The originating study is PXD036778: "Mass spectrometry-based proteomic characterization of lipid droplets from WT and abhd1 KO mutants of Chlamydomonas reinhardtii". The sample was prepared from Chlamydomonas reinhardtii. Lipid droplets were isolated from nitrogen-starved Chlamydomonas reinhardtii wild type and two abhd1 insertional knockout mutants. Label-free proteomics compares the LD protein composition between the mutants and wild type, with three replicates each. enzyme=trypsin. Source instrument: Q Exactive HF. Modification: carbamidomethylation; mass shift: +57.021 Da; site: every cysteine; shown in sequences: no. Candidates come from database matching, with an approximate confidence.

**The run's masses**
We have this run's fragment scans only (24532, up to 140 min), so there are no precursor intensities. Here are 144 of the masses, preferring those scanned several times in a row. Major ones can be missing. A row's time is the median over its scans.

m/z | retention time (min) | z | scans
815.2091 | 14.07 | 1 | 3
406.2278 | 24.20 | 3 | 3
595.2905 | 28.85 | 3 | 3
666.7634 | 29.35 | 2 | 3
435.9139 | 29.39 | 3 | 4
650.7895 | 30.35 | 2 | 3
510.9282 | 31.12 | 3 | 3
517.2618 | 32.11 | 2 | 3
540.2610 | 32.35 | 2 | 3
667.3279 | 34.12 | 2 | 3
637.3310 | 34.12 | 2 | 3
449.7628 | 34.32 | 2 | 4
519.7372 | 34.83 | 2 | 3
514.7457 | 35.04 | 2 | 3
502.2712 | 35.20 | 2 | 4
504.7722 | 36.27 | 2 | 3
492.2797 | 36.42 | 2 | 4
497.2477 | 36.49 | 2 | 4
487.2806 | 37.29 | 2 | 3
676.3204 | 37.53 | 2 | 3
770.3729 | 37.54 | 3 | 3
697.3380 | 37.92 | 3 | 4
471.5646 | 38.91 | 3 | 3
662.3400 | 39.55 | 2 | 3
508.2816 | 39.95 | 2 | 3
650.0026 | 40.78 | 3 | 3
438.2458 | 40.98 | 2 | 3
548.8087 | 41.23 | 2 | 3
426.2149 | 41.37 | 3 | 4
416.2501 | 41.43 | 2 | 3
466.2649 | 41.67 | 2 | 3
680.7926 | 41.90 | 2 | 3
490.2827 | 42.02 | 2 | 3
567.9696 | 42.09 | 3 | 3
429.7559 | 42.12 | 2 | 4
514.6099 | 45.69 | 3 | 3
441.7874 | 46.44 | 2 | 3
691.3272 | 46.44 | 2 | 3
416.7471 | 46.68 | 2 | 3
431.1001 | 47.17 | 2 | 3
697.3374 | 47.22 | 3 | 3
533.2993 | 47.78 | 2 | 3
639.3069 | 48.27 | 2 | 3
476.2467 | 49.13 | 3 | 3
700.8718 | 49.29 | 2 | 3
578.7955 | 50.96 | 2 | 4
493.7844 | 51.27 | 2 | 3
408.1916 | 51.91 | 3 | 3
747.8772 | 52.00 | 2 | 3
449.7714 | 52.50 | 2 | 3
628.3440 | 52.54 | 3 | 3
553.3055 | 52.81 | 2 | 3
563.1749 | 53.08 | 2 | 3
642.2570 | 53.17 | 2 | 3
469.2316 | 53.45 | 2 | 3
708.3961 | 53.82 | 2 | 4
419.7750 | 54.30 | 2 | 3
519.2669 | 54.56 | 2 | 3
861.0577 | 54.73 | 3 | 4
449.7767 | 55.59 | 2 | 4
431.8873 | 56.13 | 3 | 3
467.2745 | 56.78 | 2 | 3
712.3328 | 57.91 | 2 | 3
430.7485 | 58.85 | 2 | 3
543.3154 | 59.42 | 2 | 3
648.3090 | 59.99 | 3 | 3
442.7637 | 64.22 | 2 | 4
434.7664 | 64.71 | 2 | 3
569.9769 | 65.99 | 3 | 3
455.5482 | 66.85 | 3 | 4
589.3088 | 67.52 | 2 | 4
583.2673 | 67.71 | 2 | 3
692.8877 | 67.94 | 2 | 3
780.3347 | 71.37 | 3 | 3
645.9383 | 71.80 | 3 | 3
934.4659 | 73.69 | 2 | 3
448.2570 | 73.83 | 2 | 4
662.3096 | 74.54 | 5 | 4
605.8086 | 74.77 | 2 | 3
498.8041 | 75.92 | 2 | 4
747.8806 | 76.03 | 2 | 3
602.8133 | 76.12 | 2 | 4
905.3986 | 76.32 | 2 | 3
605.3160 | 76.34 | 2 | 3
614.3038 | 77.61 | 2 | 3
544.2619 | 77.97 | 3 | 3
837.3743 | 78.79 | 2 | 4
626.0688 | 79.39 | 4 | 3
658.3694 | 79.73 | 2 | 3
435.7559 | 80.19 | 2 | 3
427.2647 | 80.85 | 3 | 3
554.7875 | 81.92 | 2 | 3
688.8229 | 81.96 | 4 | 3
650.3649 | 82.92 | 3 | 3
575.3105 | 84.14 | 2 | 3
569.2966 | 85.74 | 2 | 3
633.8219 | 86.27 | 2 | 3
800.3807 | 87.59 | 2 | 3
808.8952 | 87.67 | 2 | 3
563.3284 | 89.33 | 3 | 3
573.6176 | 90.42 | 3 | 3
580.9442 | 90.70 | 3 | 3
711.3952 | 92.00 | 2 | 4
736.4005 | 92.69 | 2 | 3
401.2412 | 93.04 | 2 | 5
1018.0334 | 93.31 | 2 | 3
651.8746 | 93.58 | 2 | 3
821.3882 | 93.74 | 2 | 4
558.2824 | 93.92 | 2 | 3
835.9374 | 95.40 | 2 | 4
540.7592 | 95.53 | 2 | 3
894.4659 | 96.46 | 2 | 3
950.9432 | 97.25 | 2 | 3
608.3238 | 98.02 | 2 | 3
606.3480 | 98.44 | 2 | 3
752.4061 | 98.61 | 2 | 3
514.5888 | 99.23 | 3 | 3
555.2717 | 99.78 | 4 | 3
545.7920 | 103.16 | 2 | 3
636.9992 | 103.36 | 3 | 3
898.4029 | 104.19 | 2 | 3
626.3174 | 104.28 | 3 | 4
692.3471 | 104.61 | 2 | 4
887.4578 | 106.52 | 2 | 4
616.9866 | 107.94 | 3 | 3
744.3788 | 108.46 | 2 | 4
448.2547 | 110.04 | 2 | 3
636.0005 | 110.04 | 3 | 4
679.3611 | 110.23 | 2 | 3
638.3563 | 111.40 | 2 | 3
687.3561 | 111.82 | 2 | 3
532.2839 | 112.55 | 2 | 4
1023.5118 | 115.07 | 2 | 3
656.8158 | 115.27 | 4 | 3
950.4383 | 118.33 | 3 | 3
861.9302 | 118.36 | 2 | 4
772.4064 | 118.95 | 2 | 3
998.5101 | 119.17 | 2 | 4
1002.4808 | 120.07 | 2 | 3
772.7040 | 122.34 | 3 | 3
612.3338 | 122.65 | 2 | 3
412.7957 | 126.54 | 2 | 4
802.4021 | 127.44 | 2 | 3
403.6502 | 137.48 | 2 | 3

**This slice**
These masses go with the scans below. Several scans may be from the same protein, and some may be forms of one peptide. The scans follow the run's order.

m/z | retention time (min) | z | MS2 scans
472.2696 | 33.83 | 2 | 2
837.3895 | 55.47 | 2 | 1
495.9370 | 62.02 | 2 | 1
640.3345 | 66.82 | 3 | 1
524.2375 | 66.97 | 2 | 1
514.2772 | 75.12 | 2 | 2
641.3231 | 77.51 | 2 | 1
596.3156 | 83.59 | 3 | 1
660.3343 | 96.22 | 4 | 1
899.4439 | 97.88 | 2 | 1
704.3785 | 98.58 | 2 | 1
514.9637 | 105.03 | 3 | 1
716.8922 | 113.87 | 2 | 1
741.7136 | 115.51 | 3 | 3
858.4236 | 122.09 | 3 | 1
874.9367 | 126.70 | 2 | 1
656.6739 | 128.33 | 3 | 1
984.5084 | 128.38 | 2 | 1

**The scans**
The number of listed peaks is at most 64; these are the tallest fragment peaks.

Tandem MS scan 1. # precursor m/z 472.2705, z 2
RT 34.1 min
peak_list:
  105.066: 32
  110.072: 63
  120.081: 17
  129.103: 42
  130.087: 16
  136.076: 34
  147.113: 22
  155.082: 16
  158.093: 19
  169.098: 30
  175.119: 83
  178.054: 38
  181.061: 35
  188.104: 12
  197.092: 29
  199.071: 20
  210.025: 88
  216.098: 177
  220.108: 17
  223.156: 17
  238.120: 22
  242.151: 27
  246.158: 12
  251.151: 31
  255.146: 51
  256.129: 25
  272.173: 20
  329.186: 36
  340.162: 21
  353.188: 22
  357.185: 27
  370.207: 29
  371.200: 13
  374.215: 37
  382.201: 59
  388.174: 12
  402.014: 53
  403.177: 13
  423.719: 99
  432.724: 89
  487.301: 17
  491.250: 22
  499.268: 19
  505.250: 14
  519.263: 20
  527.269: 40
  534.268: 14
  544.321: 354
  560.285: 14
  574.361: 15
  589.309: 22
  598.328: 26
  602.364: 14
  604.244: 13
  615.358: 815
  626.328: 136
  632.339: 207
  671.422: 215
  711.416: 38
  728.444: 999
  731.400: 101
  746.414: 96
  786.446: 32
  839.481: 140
Matched peaks: 728.44: y6+, 615.36: y5+, 216.10: b2+, 839.48: y7-NH3+, 175.12: y1+, 711.42: y6-NH3+, 329.19: b3+, 370.21: int QLQ, 242.15: int QL, 598.33: y5-NH3+, 199.07: b2-NH3+, 158.09: y1-NH3+, 487.30: y4+, 188.10: a2+, 246.16: y2+
Sequence: SQLQQLAR (75%)

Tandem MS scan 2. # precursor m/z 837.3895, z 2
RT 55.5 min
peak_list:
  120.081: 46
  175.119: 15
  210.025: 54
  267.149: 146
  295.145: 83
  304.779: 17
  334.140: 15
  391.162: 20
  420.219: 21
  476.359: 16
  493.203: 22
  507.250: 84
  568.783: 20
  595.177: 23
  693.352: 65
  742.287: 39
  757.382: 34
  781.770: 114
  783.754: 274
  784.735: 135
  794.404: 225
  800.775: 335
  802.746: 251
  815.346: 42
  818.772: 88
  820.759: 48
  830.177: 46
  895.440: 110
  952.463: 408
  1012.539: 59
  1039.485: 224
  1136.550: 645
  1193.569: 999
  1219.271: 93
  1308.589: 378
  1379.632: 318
Matched peaks: 1193.57: y13+, 1136.55: y12+, 952.46: y10+, 1308.59: y14+, 1379.63: y15+, 794.40: y8+, 1039.49: y11+, 267.15: a2+, 895.44: y9+, 507.25: y5+, 295.15: b2+, 693.35: y7+, 120.08: imm F, 420.22: y4+, 568.78: y12++, 391.16: int FADG, 334.14: int FAD, 175.12: y1+
Sequence: FFADGPSGTTSVSSASR (99%)

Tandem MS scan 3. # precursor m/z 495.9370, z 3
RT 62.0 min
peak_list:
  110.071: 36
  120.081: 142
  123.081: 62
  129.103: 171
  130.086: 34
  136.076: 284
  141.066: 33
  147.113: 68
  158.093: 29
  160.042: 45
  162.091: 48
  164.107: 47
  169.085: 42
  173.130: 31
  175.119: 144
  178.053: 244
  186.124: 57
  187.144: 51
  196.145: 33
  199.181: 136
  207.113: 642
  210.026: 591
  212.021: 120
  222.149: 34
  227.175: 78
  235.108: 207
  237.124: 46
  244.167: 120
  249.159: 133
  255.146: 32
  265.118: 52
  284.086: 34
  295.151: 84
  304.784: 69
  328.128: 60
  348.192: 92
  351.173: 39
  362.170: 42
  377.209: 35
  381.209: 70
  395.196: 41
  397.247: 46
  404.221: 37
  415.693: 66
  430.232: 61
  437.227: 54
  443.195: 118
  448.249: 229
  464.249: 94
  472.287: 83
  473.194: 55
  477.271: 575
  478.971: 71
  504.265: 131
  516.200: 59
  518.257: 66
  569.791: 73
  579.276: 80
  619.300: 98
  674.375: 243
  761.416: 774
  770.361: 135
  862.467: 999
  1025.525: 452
Matched peaks: 862.47: y9+, 761.42: y8+, 207.11: a2+, 1025.53: y10+, 136.08: imm Y, 674.38: y7+, 235.11: b2+, 129.10: y1-H2O+, 120.08: imm F, 199.18: int LL-CO, 504.27: y10-H2O++, 244.17: y2+, 348.19: b3+, 227.18: int LL, 381.21: y8++, 147.11: y1+, 186.12: int GK, 265.12: int YT, 237.12: int YT-CO, 130.09: y1-NH3+
Sequence: SFLLYTSGSTGKPK (99%)

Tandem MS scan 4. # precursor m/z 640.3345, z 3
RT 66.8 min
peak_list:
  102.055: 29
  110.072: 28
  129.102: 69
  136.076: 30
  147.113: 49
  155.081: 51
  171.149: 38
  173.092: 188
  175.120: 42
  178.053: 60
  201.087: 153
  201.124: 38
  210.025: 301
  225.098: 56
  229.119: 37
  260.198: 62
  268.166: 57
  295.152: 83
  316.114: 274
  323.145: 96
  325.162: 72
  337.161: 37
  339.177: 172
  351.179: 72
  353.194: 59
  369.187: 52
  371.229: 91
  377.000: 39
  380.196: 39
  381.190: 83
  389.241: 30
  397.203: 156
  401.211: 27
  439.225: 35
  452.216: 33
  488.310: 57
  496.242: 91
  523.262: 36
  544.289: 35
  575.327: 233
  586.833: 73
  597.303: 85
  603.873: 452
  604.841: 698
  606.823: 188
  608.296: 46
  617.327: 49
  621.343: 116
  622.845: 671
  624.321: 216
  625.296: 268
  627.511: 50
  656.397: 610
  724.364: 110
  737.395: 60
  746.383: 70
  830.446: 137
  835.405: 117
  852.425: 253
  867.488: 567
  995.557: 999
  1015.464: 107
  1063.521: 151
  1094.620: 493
Matched peaks: 995.56: y10+, 656.40: y6+, 867.49: y8+, 1094.62: y11+, 316.11: b3+, 173.09: a2+, 201.09: b2+, 371.23: y3-H2O+, 351.18: int GHVG, 129.10: y1-H2O+, 260.20: y2+, 737.40: y15-NH3++, 268.17: int PAV, 488.31: y4+, 147.11: y1+, 389.24: y3+, 102.06: imm E, 110.07: imm H
Sequence: AEDLTTGHVGAPNPAVEIK (99%)

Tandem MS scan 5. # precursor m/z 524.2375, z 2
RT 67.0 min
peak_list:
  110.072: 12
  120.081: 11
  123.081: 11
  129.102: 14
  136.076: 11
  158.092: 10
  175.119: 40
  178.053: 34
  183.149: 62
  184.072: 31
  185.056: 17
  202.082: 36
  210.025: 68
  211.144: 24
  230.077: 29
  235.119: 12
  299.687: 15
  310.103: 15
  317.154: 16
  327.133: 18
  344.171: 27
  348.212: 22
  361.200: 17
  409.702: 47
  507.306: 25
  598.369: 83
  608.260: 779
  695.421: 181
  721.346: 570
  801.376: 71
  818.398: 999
Matched peaks: 818.40: y6+, 608.26: y4+, 721.35: y5+, 801.38: y6-NH3+, 183.15: int PL-CO, 409.70: y6++, 175.12: y1+, 202.08: a2+, 230.08: b2+, 344.17: y2-NH3+, 211.14: int PL, 327.13: b3+, 361.20: y2+, 310.10: b3-NH3+, 158.09: y1-NH3+
Sequence: NDPLSCWR (99%)

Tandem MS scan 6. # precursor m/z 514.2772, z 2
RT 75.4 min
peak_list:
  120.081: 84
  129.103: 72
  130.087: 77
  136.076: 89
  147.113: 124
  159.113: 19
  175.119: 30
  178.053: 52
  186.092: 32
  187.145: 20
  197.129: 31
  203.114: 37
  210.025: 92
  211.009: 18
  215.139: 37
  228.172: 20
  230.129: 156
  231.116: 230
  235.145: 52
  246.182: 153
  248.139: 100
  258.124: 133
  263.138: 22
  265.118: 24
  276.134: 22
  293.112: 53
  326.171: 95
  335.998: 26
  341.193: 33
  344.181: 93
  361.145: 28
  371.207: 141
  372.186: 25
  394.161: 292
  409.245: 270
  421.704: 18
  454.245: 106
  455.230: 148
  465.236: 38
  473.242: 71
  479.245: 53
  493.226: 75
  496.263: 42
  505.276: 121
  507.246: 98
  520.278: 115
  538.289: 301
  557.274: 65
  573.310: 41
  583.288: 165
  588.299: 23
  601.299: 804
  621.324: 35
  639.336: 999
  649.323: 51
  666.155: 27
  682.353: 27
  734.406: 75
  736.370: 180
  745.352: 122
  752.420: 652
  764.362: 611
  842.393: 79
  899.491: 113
Matched peaks: 639.34: y5+, 601.30: b5-H2O+, 752.42: y6+, 764.36: b6-H2O+, 538.29: y4+, 394.16: int TEY, 409.25: y3+, 246.18: y2+, 371.21: b3-H2O+, 258.12: b2-H2O+, 147.11: y1+, 505.28: prec-H2O++, 520.28: y4-H2O+, 899.49: y7+, 248.14: a2+, 507.25: int LTEY, 326.17: int LTE-H2O, 344.18: int LTE, 136.08: imm Y, 120.08: imm F, 130.09: y1-NH3+, 493.23: int TEYV, 734.41: y6-H2O+, 129.10: y1-H2O+, 473.24: b4-NH3+, 293.11: int EY, 235.15: int YV-CO, 215.14: int LT, 621.32: y5-H2O+, 197.13: int LT-H2O, 265.12: int EY-CO, 276.13: b2+, 263.14: int YV, 187.15: int LT-CO, 228.17: y2-H2O+
Sequence: QFLTEYVK (99%)

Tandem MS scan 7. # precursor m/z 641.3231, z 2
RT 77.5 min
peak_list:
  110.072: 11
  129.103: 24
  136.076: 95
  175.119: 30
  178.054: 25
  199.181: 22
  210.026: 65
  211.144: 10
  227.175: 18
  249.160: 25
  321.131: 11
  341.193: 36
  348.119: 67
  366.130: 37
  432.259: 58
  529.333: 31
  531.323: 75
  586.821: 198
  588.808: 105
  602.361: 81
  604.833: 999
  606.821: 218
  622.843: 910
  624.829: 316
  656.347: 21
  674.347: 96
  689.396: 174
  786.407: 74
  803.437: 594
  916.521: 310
Matched peaks: 803.44: y8+, 916.52: y9+, 689.40: y7+, 136.08: imm Y, 602.36: y6+, 531.32: y5+, 786.41: y8-NH3+, 348.12: b3-H2O+, 432.26: y4+, 366.13: b3+, 175.12: y1+
Sequence: DSYLNSAVSAVR (99%)

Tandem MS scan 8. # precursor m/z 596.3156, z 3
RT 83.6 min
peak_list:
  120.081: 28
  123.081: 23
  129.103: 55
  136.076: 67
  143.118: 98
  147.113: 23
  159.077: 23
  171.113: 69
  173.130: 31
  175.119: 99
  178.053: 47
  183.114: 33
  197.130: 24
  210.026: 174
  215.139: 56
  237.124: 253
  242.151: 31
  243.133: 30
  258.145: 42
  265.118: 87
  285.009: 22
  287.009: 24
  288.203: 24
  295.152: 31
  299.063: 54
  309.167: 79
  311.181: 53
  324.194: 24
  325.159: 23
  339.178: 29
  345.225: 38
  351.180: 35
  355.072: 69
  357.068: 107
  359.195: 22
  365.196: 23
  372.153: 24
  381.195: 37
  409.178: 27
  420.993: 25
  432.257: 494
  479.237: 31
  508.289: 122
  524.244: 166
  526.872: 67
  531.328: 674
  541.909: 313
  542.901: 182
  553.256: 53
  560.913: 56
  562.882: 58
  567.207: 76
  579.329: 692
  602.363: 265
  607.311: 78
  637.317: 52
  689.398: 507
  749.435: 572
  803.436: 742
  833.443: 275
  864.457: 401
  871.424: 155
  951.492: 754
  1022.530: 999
Relative to scan 7, the neutral mass is about 505.29 Da heavier. The peaks in common include scan 7's y1+, y4+, y5+, y6+, y7+ and y8+. Shifted by that mass: scan 7's b3+ to 871.42 (b7+ here).
Matched peaks: 803.44: y8+, 531.33: y5+, 689.40: y7+, 432.26: y4+, 602.36: y6+, 237.12: a2+, 871.42: b7+, 175.12: y1+, 265.12: b2+, 136.08: imm Y, 258.15: int SAV, 345.23: y3+
Sequence: TYIKDSYLNSAVSAVR (99%)

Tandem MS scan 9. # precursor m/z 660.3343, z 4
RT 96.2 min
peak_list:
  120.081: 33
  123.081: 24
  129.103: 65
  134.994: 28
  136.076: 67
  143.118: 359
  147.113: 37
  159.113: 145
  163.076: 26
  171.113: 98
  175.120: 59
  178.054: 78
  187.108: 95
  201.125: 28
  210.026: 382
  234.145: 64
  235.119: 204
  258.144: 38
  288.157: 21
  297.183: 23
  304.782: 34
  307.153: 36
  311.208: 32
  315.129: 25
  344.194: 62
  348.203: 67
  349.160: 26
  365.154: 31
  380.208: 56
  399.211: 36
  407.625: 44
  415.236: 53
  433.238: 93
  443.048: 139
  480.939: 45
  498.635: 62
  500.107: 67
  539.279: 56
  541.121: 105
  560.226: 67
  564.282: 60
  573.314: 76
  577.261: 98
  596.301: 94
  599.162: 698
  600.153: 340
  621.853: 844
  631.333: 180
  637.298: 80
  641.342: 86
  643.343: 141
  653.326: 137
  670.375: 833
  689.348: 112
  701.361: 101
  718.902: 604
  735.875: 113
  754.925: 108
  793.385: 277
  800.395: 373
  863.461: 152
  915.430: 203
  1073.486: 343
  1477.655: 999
Matched peaks: 1477.66: y14+, 800.40: y7+, 143.12: a2+, 1073.49: y10+, 915.43: y8+, 653.33: y6+, 689.35: y19+++, 171.11: b2+, 596.30: y5+, 433.24: y4+, 136.08: imm Y, 348.20: int PHL, 129.10: y1-H2O+, 234.15: y2+, 344.19: y3-H2O+, 415.24: y4-H2O+, 258.14: b3+, 147.11: y1+, 120.08: imm F, 288.16: int SVT
Sequence: GISVTDPHLIKPGSYSADFGYAQSK (99%)

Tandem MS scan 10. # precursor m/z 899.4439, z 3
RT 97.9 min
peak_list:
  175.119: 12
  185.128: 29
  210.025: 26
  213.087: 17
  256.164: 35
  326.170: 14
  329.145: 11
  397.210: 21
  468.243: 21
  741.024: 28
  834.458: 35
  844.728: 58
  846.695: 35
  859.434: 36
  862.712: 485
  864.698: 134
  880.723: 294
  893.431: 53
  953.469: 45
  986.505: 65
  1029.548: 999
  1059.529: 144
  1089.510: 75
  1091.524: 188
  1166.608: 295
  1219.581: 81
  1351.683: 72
Matched peaks: 1029.55: y10+, 1166.61: y11+, 1091.52: y21++, 1059.53: y21-CH4SO++, 893.43: y17++, 256.16: b3+, 185.13: b2+, 468.24: int PDLAA, 397.21: int PDLA, 213.09: int PD, 326.17: int PDL, 175.12: y1+, 329.15: int AAGE
Sequence: LAAAGEPDLAAGCM[Oxidation]ALHPGLVCTGVAR selected as M+2 (90%)

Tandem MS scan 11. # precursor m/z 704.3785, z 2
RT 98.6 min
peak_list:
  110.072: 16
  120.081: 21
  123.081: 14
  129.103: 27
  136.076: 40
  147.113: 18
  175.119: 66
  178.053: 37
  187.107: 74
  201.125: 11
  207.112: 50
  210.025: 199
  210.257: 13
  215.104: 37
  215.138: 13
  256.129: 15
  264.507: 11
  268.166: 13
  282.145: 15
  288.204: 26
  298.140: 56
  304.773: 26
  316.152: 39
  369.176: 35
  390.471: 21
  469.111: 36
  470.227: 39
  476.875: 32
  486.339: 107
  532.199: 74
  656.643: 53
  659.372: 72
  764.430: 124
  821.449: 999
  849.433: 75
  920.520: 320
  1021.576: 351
Matched peaks: 821.45: y7+, 1021.58: y9+, 920.52: y8+, 764.43: y6+, 486.34: y4+, 187.11: a2+, 175.12: y1+, 298.14: b3-H2O+, 136.08: imm Y, 316.15: b3+, 470.23: b5-H2O+, 215.10: b2+, 369.18: b4-H2O+, 288.20: y2+, 201.13: int VT
Sequence: DVTATVGYDVVLR (99%)

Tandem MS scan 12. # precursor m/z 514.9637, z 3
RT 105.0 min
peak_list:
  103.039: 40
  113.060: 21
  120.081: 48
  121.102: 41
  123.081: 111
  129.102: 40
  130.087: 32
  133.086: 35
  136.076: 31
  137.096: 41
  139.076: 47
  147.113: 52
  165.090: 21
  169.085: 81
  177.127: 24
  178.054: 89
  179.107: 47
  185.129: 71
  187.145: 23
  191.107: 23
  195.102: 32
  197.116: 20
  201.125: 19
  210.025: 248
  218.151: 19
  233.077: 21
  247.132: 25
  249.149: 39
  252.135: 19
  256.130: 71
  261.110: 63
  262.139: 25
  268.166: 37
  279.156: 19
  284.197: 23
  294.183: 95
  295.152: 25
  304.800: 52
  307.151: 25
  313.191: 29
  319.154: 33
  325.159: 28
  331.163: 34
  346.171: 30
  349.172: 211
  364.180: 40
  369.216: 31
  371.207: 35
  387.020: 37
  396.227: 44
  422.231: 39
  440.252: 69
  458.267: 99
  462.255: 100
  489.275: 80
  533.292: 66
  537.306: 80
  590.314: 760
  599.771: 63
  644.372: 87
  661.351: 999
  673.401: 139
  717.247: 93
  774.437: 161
Matched peaks: 661.35: y7+, 590.31: y6+, 349.17: y3+, 774.44: y8+, 462.26: y4+, 537.31: b6-H2O+, 185.13: b2+, 440.25: b5-H2O+, 533.29: y5+, 147.11: y1+, 129.10: y1-H2O+, 268.17: b3-H2O+, 331.16: y3-H2O+, 130.09: y1-NH3+, 369.22: b4-H2O+, 262.14: y2+, 201.13: int IS
Sequence: LATTAPLTIAGAISDK (99%)

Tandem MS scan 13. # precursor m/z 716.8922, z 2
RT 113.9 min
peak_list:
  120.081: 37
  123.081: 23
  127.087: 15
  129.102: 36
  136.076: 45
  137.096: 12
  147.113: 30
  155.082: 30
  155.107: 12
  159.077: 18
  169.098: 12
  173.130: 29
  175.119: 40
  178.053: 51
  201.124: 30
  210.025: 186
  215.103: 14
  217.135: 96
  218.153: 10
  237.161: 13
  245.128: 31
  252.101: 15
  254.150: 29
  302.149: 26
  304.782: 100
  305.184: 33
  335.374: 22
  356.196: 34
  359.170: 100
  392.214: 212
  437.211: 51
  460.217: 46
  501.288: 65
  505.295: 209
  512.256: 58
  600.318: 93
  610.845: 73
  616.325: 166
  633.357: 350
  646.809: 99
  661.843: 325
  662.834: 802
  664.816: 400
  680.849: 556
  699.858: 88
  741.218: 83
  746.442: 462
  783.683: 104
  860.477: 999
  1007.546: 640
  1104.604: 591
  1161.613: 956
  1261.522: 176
Matched peaks: 860.48: y8+, 1161.61: y11+, 1007.55: y9+, 1104.60: y10+, 746.44: y7+, 633.36: y6+, 392.21: y4+, 505.30: y5+, 616.33: y6-NH3+, 359.17: int PFN, 217.14: int PF-CO, 600.32: int PFNIQ, 120.08: imm F, 129.10: y1-H2O+, 356.20: int NIQ, 305.18: y3+, 245.13: int PF, 201.12: y2-NH3+, 155.08: int GP, 147.11: y1+, 254.15: b3-H2O+, 302.15: int GPF, 159.08: b2+, 127.09: int GP-CO, 218.15: y2+
Sequence: ASLGPFNIQISSAK (99%)

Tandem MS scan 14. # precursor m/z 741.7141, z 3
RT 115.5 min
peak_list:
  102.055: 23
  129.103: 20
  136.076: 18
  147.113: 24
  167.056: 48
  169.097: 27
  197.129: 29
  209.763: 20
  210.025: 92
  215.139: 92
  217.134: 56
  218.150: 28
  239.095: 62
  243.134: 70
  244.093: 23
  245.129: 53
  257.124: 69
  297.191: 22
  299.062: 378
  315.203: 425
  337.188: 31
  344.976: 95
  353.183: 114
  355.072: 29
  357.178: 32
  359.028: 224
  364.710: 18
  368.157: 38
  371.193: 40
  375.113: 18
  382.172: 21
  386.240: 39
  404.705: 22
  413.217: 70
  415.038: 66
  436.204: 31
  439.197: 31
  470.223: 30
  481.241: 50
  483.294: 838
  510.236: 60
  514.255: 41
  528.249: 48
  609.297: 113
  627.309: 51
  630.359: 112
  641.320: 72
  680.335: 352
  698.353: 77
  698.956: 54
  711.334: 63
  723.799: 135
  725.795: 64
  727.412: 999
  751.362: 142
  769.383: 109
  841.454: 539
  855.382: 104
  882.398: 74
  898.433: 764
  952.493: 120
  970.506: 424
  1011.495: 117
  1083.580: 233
Matched peaks: 727.41: y7+, 483.29: y5+, 898.43: b8+, 841.45: y8+, 315.20: y3+, 970.51: y9+, 680.34: b6-H2O+, 1083.58: y10+, 952.49: y9-H2O+, 353.18: b3-H2O+, 609.30: b5-H2O+, 630.36: y6+, 769.38: b7+, 215.14: a2+, 698.35: b6+, 413.22: int PFPA, 243.13: b2+, 257.12: int QQ, 217.13: int PF-CO, 245.13: int PF, 627.31: b5+, 481.24: b4-H2O+, 371.19: b3+, 386.24: y4+, 357.18: int IEN, 337.19: int PAPA, 218.15: y2+, 169.10: int PA, 147.11: y1+, 244.09: int EN, 102.06: a1+, 297.19: y3-H2O+, 129.10: y1-H2O+
Sequence: ELQQQAAELEIENPFPAPAK (99%)

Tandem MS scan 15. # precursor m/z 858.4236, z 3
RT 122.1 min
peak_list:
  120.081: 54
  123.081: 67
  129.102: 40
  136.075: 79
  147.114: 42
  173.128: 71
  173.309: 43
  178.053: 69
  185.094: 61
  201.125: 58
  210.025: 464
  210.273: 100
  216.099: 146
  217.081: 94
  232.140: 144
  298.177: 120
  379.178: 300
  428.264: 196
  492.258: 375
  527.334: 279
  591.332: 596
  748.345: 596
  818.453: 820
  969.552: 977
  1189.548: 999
Matched peaks: 969.55: y9-CH4SO+, 818.45: y7+, 748.35: b7+, 591.33: y5+, 492.26: y4+, 379.18: y3+, 428.26: y4-CH4SO+, 216.10: int SQ, 232.14: y2+, 298.18: b3+, 217.08: int SE, 136.08: imm Y, 173.13: int TV-CO, 201.13: int TV, 120.08: imm F
Sequence: TPVGTYEFGATTVSESQNLVLM[Oxidation]GR (90%)

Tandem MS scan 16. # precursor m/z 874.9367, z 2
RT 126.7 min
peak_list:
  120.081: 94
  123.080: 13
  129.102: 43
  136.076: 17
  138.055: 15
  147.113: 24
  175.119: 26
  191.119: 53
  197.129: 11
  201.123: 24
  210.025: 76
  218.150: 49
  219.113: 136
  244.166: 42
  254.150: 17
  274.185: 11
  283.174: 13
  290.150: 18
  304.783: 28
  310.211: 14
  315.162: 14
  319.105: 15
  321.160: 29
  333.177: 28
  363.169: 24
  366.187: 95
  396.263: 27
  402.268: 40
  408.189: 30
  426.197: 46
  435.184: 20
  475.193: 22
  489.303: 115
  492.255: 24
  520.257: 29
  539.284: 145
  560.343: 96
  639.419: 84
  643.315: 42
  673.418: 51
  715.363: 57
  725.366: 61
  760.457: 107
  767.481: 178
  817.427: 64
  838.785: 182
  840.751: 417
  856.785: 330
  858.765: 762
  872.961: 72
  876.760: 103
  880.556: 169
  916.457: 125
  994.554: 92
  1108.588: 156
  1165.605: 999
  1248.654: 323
Matched peaks: 1165.61: y13+, 1248.65: y14-CH4SO+, 1108.59: y12+, 219.11: b2+, 489.30: y5+, 760.46: y8+, 560.34: y6+, 366.19: b3+, 120.08: imm F, 994.55: y10+, 191.12: a2+, 673.42: y7+, 218.15: y2+, 129.10: y1-H2O+, 402.27: y4+, 520.26: b5-CH4SO+, 147.11: y1+, 201.12: y2-NH3+, 290.15: int AFA, 319.11: int M[Oxidation]GGG
Sequence: FAFAM[Oxidation]GGGSFSIASLAAK (99%)

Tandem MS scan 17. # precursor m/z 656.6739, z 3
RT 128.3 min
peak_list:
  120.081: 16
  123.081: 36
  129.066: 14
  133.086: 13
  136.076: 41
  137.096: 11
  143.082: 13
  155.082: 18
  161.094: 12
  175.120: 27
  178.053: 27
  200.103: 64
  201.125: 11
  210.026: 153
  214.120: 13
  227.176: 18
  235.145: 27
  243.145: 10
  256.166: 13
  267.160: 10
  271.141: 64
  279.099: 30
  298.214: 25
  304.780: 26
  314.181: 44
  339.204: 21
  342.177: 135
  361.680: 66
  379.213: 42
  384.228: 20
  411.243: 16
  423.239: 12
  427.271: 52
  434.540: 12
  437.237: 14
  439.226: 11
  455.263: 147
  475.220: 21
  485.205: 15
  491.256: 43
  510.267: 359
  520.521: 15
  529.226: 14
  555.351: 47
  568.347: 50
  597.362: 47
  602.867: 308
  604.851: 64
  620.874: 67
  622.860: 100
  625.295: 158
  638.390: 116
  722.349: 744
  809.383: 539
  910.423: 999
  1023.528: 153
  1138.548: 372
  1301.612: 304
Matched peaks: 910.42: y8+, 722.35: y6+, 809.38: y7+, 1138.55: y10+, 510.27: y4+, 1301.61: y11+, 625.30: y5+, 1023.53: y9+, 455.26: b6+, 342.18: b5+, 361.68: y6++, 200.10: b3+, 271.14: b4+, 427.27: a6+, 568.35: b7+, 314.18: a5+, 136.08: imm Y, 279.10: int YD, 175.12: y1+, 298.21: int AII, 227.18: int II, 120.08: imm F, 129.07: b2+, 214.12: int AAA, 256.17: int AAI, 143.08: int AA, 423.24: y3+, 243.15: a4+
Sequence: GAAAAIIVYDITSPDSFTR (99%)

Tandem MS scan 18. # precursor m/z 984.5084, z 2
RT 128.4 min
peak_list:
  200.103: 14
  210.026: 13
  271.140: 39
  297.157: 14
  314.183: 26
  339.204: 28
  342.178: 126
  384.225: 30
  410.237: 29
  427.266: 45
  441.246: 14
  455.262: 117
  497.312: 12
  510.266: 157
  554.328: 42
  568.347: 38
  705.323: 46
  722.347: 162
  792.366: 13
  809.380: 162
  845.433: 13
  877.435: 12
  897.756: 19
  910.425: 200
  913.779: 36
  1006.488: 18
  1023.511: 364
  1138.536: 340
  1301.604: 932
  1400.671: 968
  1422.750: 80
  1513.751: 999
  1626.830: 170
Same neutral mass as scan 17, in a different charge state and at about the same time. Shared peaks include scan 17's b7+, y4+, y6+, y7+, y8+, y9+, y10+ and y11+.
Matched peaks: 1513.75: y13+, 1400.67: y12+, 1301.60: y11+, 1023.51: y9+, 1138.54: y10+, 910.43: y8+, 1626.83: y14+, 809.38: y7+, 722.35: y6+, 510.27: y4+, 342.18: b5+, 455.26: b6+, 705.32: y6-NH3+, 427.27: a6+, 271.14: b4+, 568.35: b7+, 314.18: a5+, 1006.49: y9-NH3+, 200.10: b3+
Sequence: GAAAAIIVYDITSPDSFTR (99%)

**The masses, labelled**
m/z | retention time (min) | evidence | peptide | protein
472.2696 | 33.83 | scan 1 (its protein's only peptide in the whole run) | SQLQQLAR (uncertain) | Membrin (A0A2K3D5X8), if the peptide is right (rests on one peptide)
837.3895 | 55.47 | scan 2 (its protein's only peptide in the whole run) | FFADGPSGTTSVSSASR | Wax synthase domain-containing protein (A0A2K3DRK0) (rests on one peptide)
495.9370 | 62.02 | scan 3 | SFLLYTSGSTGKPK | Acetyl-coenzyme A synthetase (A8JFR9)
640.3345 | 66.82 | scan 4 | AEDLTTGHVGAPNPAVEIK | Long-chain-fatty-acid--CoA ligase (A0A2K3D2U0)
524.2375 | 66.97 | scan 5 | NDPLSCWR | Chitin-binding type-2 domain-containing protein (A0A2K3DGN6)
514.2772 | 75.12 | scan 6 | QFLTEYVK | cox2b
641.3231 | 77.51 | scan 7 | DSYLNSAVSAVR | Chitin-binding type-2 domain-containing protein (A0A2K3DGN6)
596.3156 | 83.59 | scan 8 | TYIKDSYLNSAVSAVR | Chitin-binding type-2 domain-containing protein (A0A2K3DGN6)
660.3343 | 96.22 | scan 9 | GISVTDPHLIKPGSYSADFGYAQSK | Uncharacterized protein (A0A2K3D8N5)
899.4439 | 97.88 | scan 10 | LAAAGEPDLAAGCM[Oxidation]ALHPGLVCTGVAR selected as M+2 | Uncharacterized protein (A0A2K3D8N5)
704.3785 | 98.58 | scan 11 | DVTATVGYDVVLR | Uncharacterized protein (A8ICB0)
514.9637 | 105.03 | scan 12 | LATTAPLTIAGAISDK | Chitin-binding type-2 domain-containing protein (A0A2K3DGN6)
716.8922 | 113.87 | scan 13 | ASLGPFNIQISSAK | Chitin-binding type-2 domain-containing protein (A0A2K3DGN6)
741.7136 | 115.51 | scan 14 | ELQQQAAELEIENPFPAPAK | Putative NADH:ubiquinone oxidoreductase 17.8 kDa subunit (Q6V505)
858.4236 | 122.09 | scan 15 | TPVGTYEFGATTVSESQNLVLM[Oxidation]GR | Uncharacterized protein (A8ICB0)
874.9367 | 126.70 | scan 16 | FAFAM[Oxidation]GGGSFSIASLAAK | Chitin-binding type-2 domain-containing protein (A0A2K3DGN6)
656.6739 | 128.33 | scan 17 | GAAAAIIVYDITSPDSFTR | Uncharacterized protein (A8J6A0)
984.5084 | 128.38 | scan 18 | GAAAAIIVYDITSPDSFTR | Uncharacterized protein (A8J6A0)

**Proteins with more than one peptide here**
- Scans 5, 7, 8, 12, 13 and 16: 6 peptides of Chitin-binding type-2 domain-containing protein (CHLRE_08g363100v5, A0A2K3DGN6). These scans cover residues 162-177, 214-231, 903-916, 1220-1227 and 1283-1298 of its 1838 residues.
- Scans 9 and 10: 2 peptides of Uncharacterized protein (CHLRE_11g480650v5, A0A2K3D8N5). These scans cover residues 225-249 and 263-289 of its 380 residues.
- Scans 11 and 15: 2 peptides of Uncharacterized protein (CHLRE_10g424450v5, A8ICB0). These scans cover residues 116-139 and 276-288 of its 339 residues.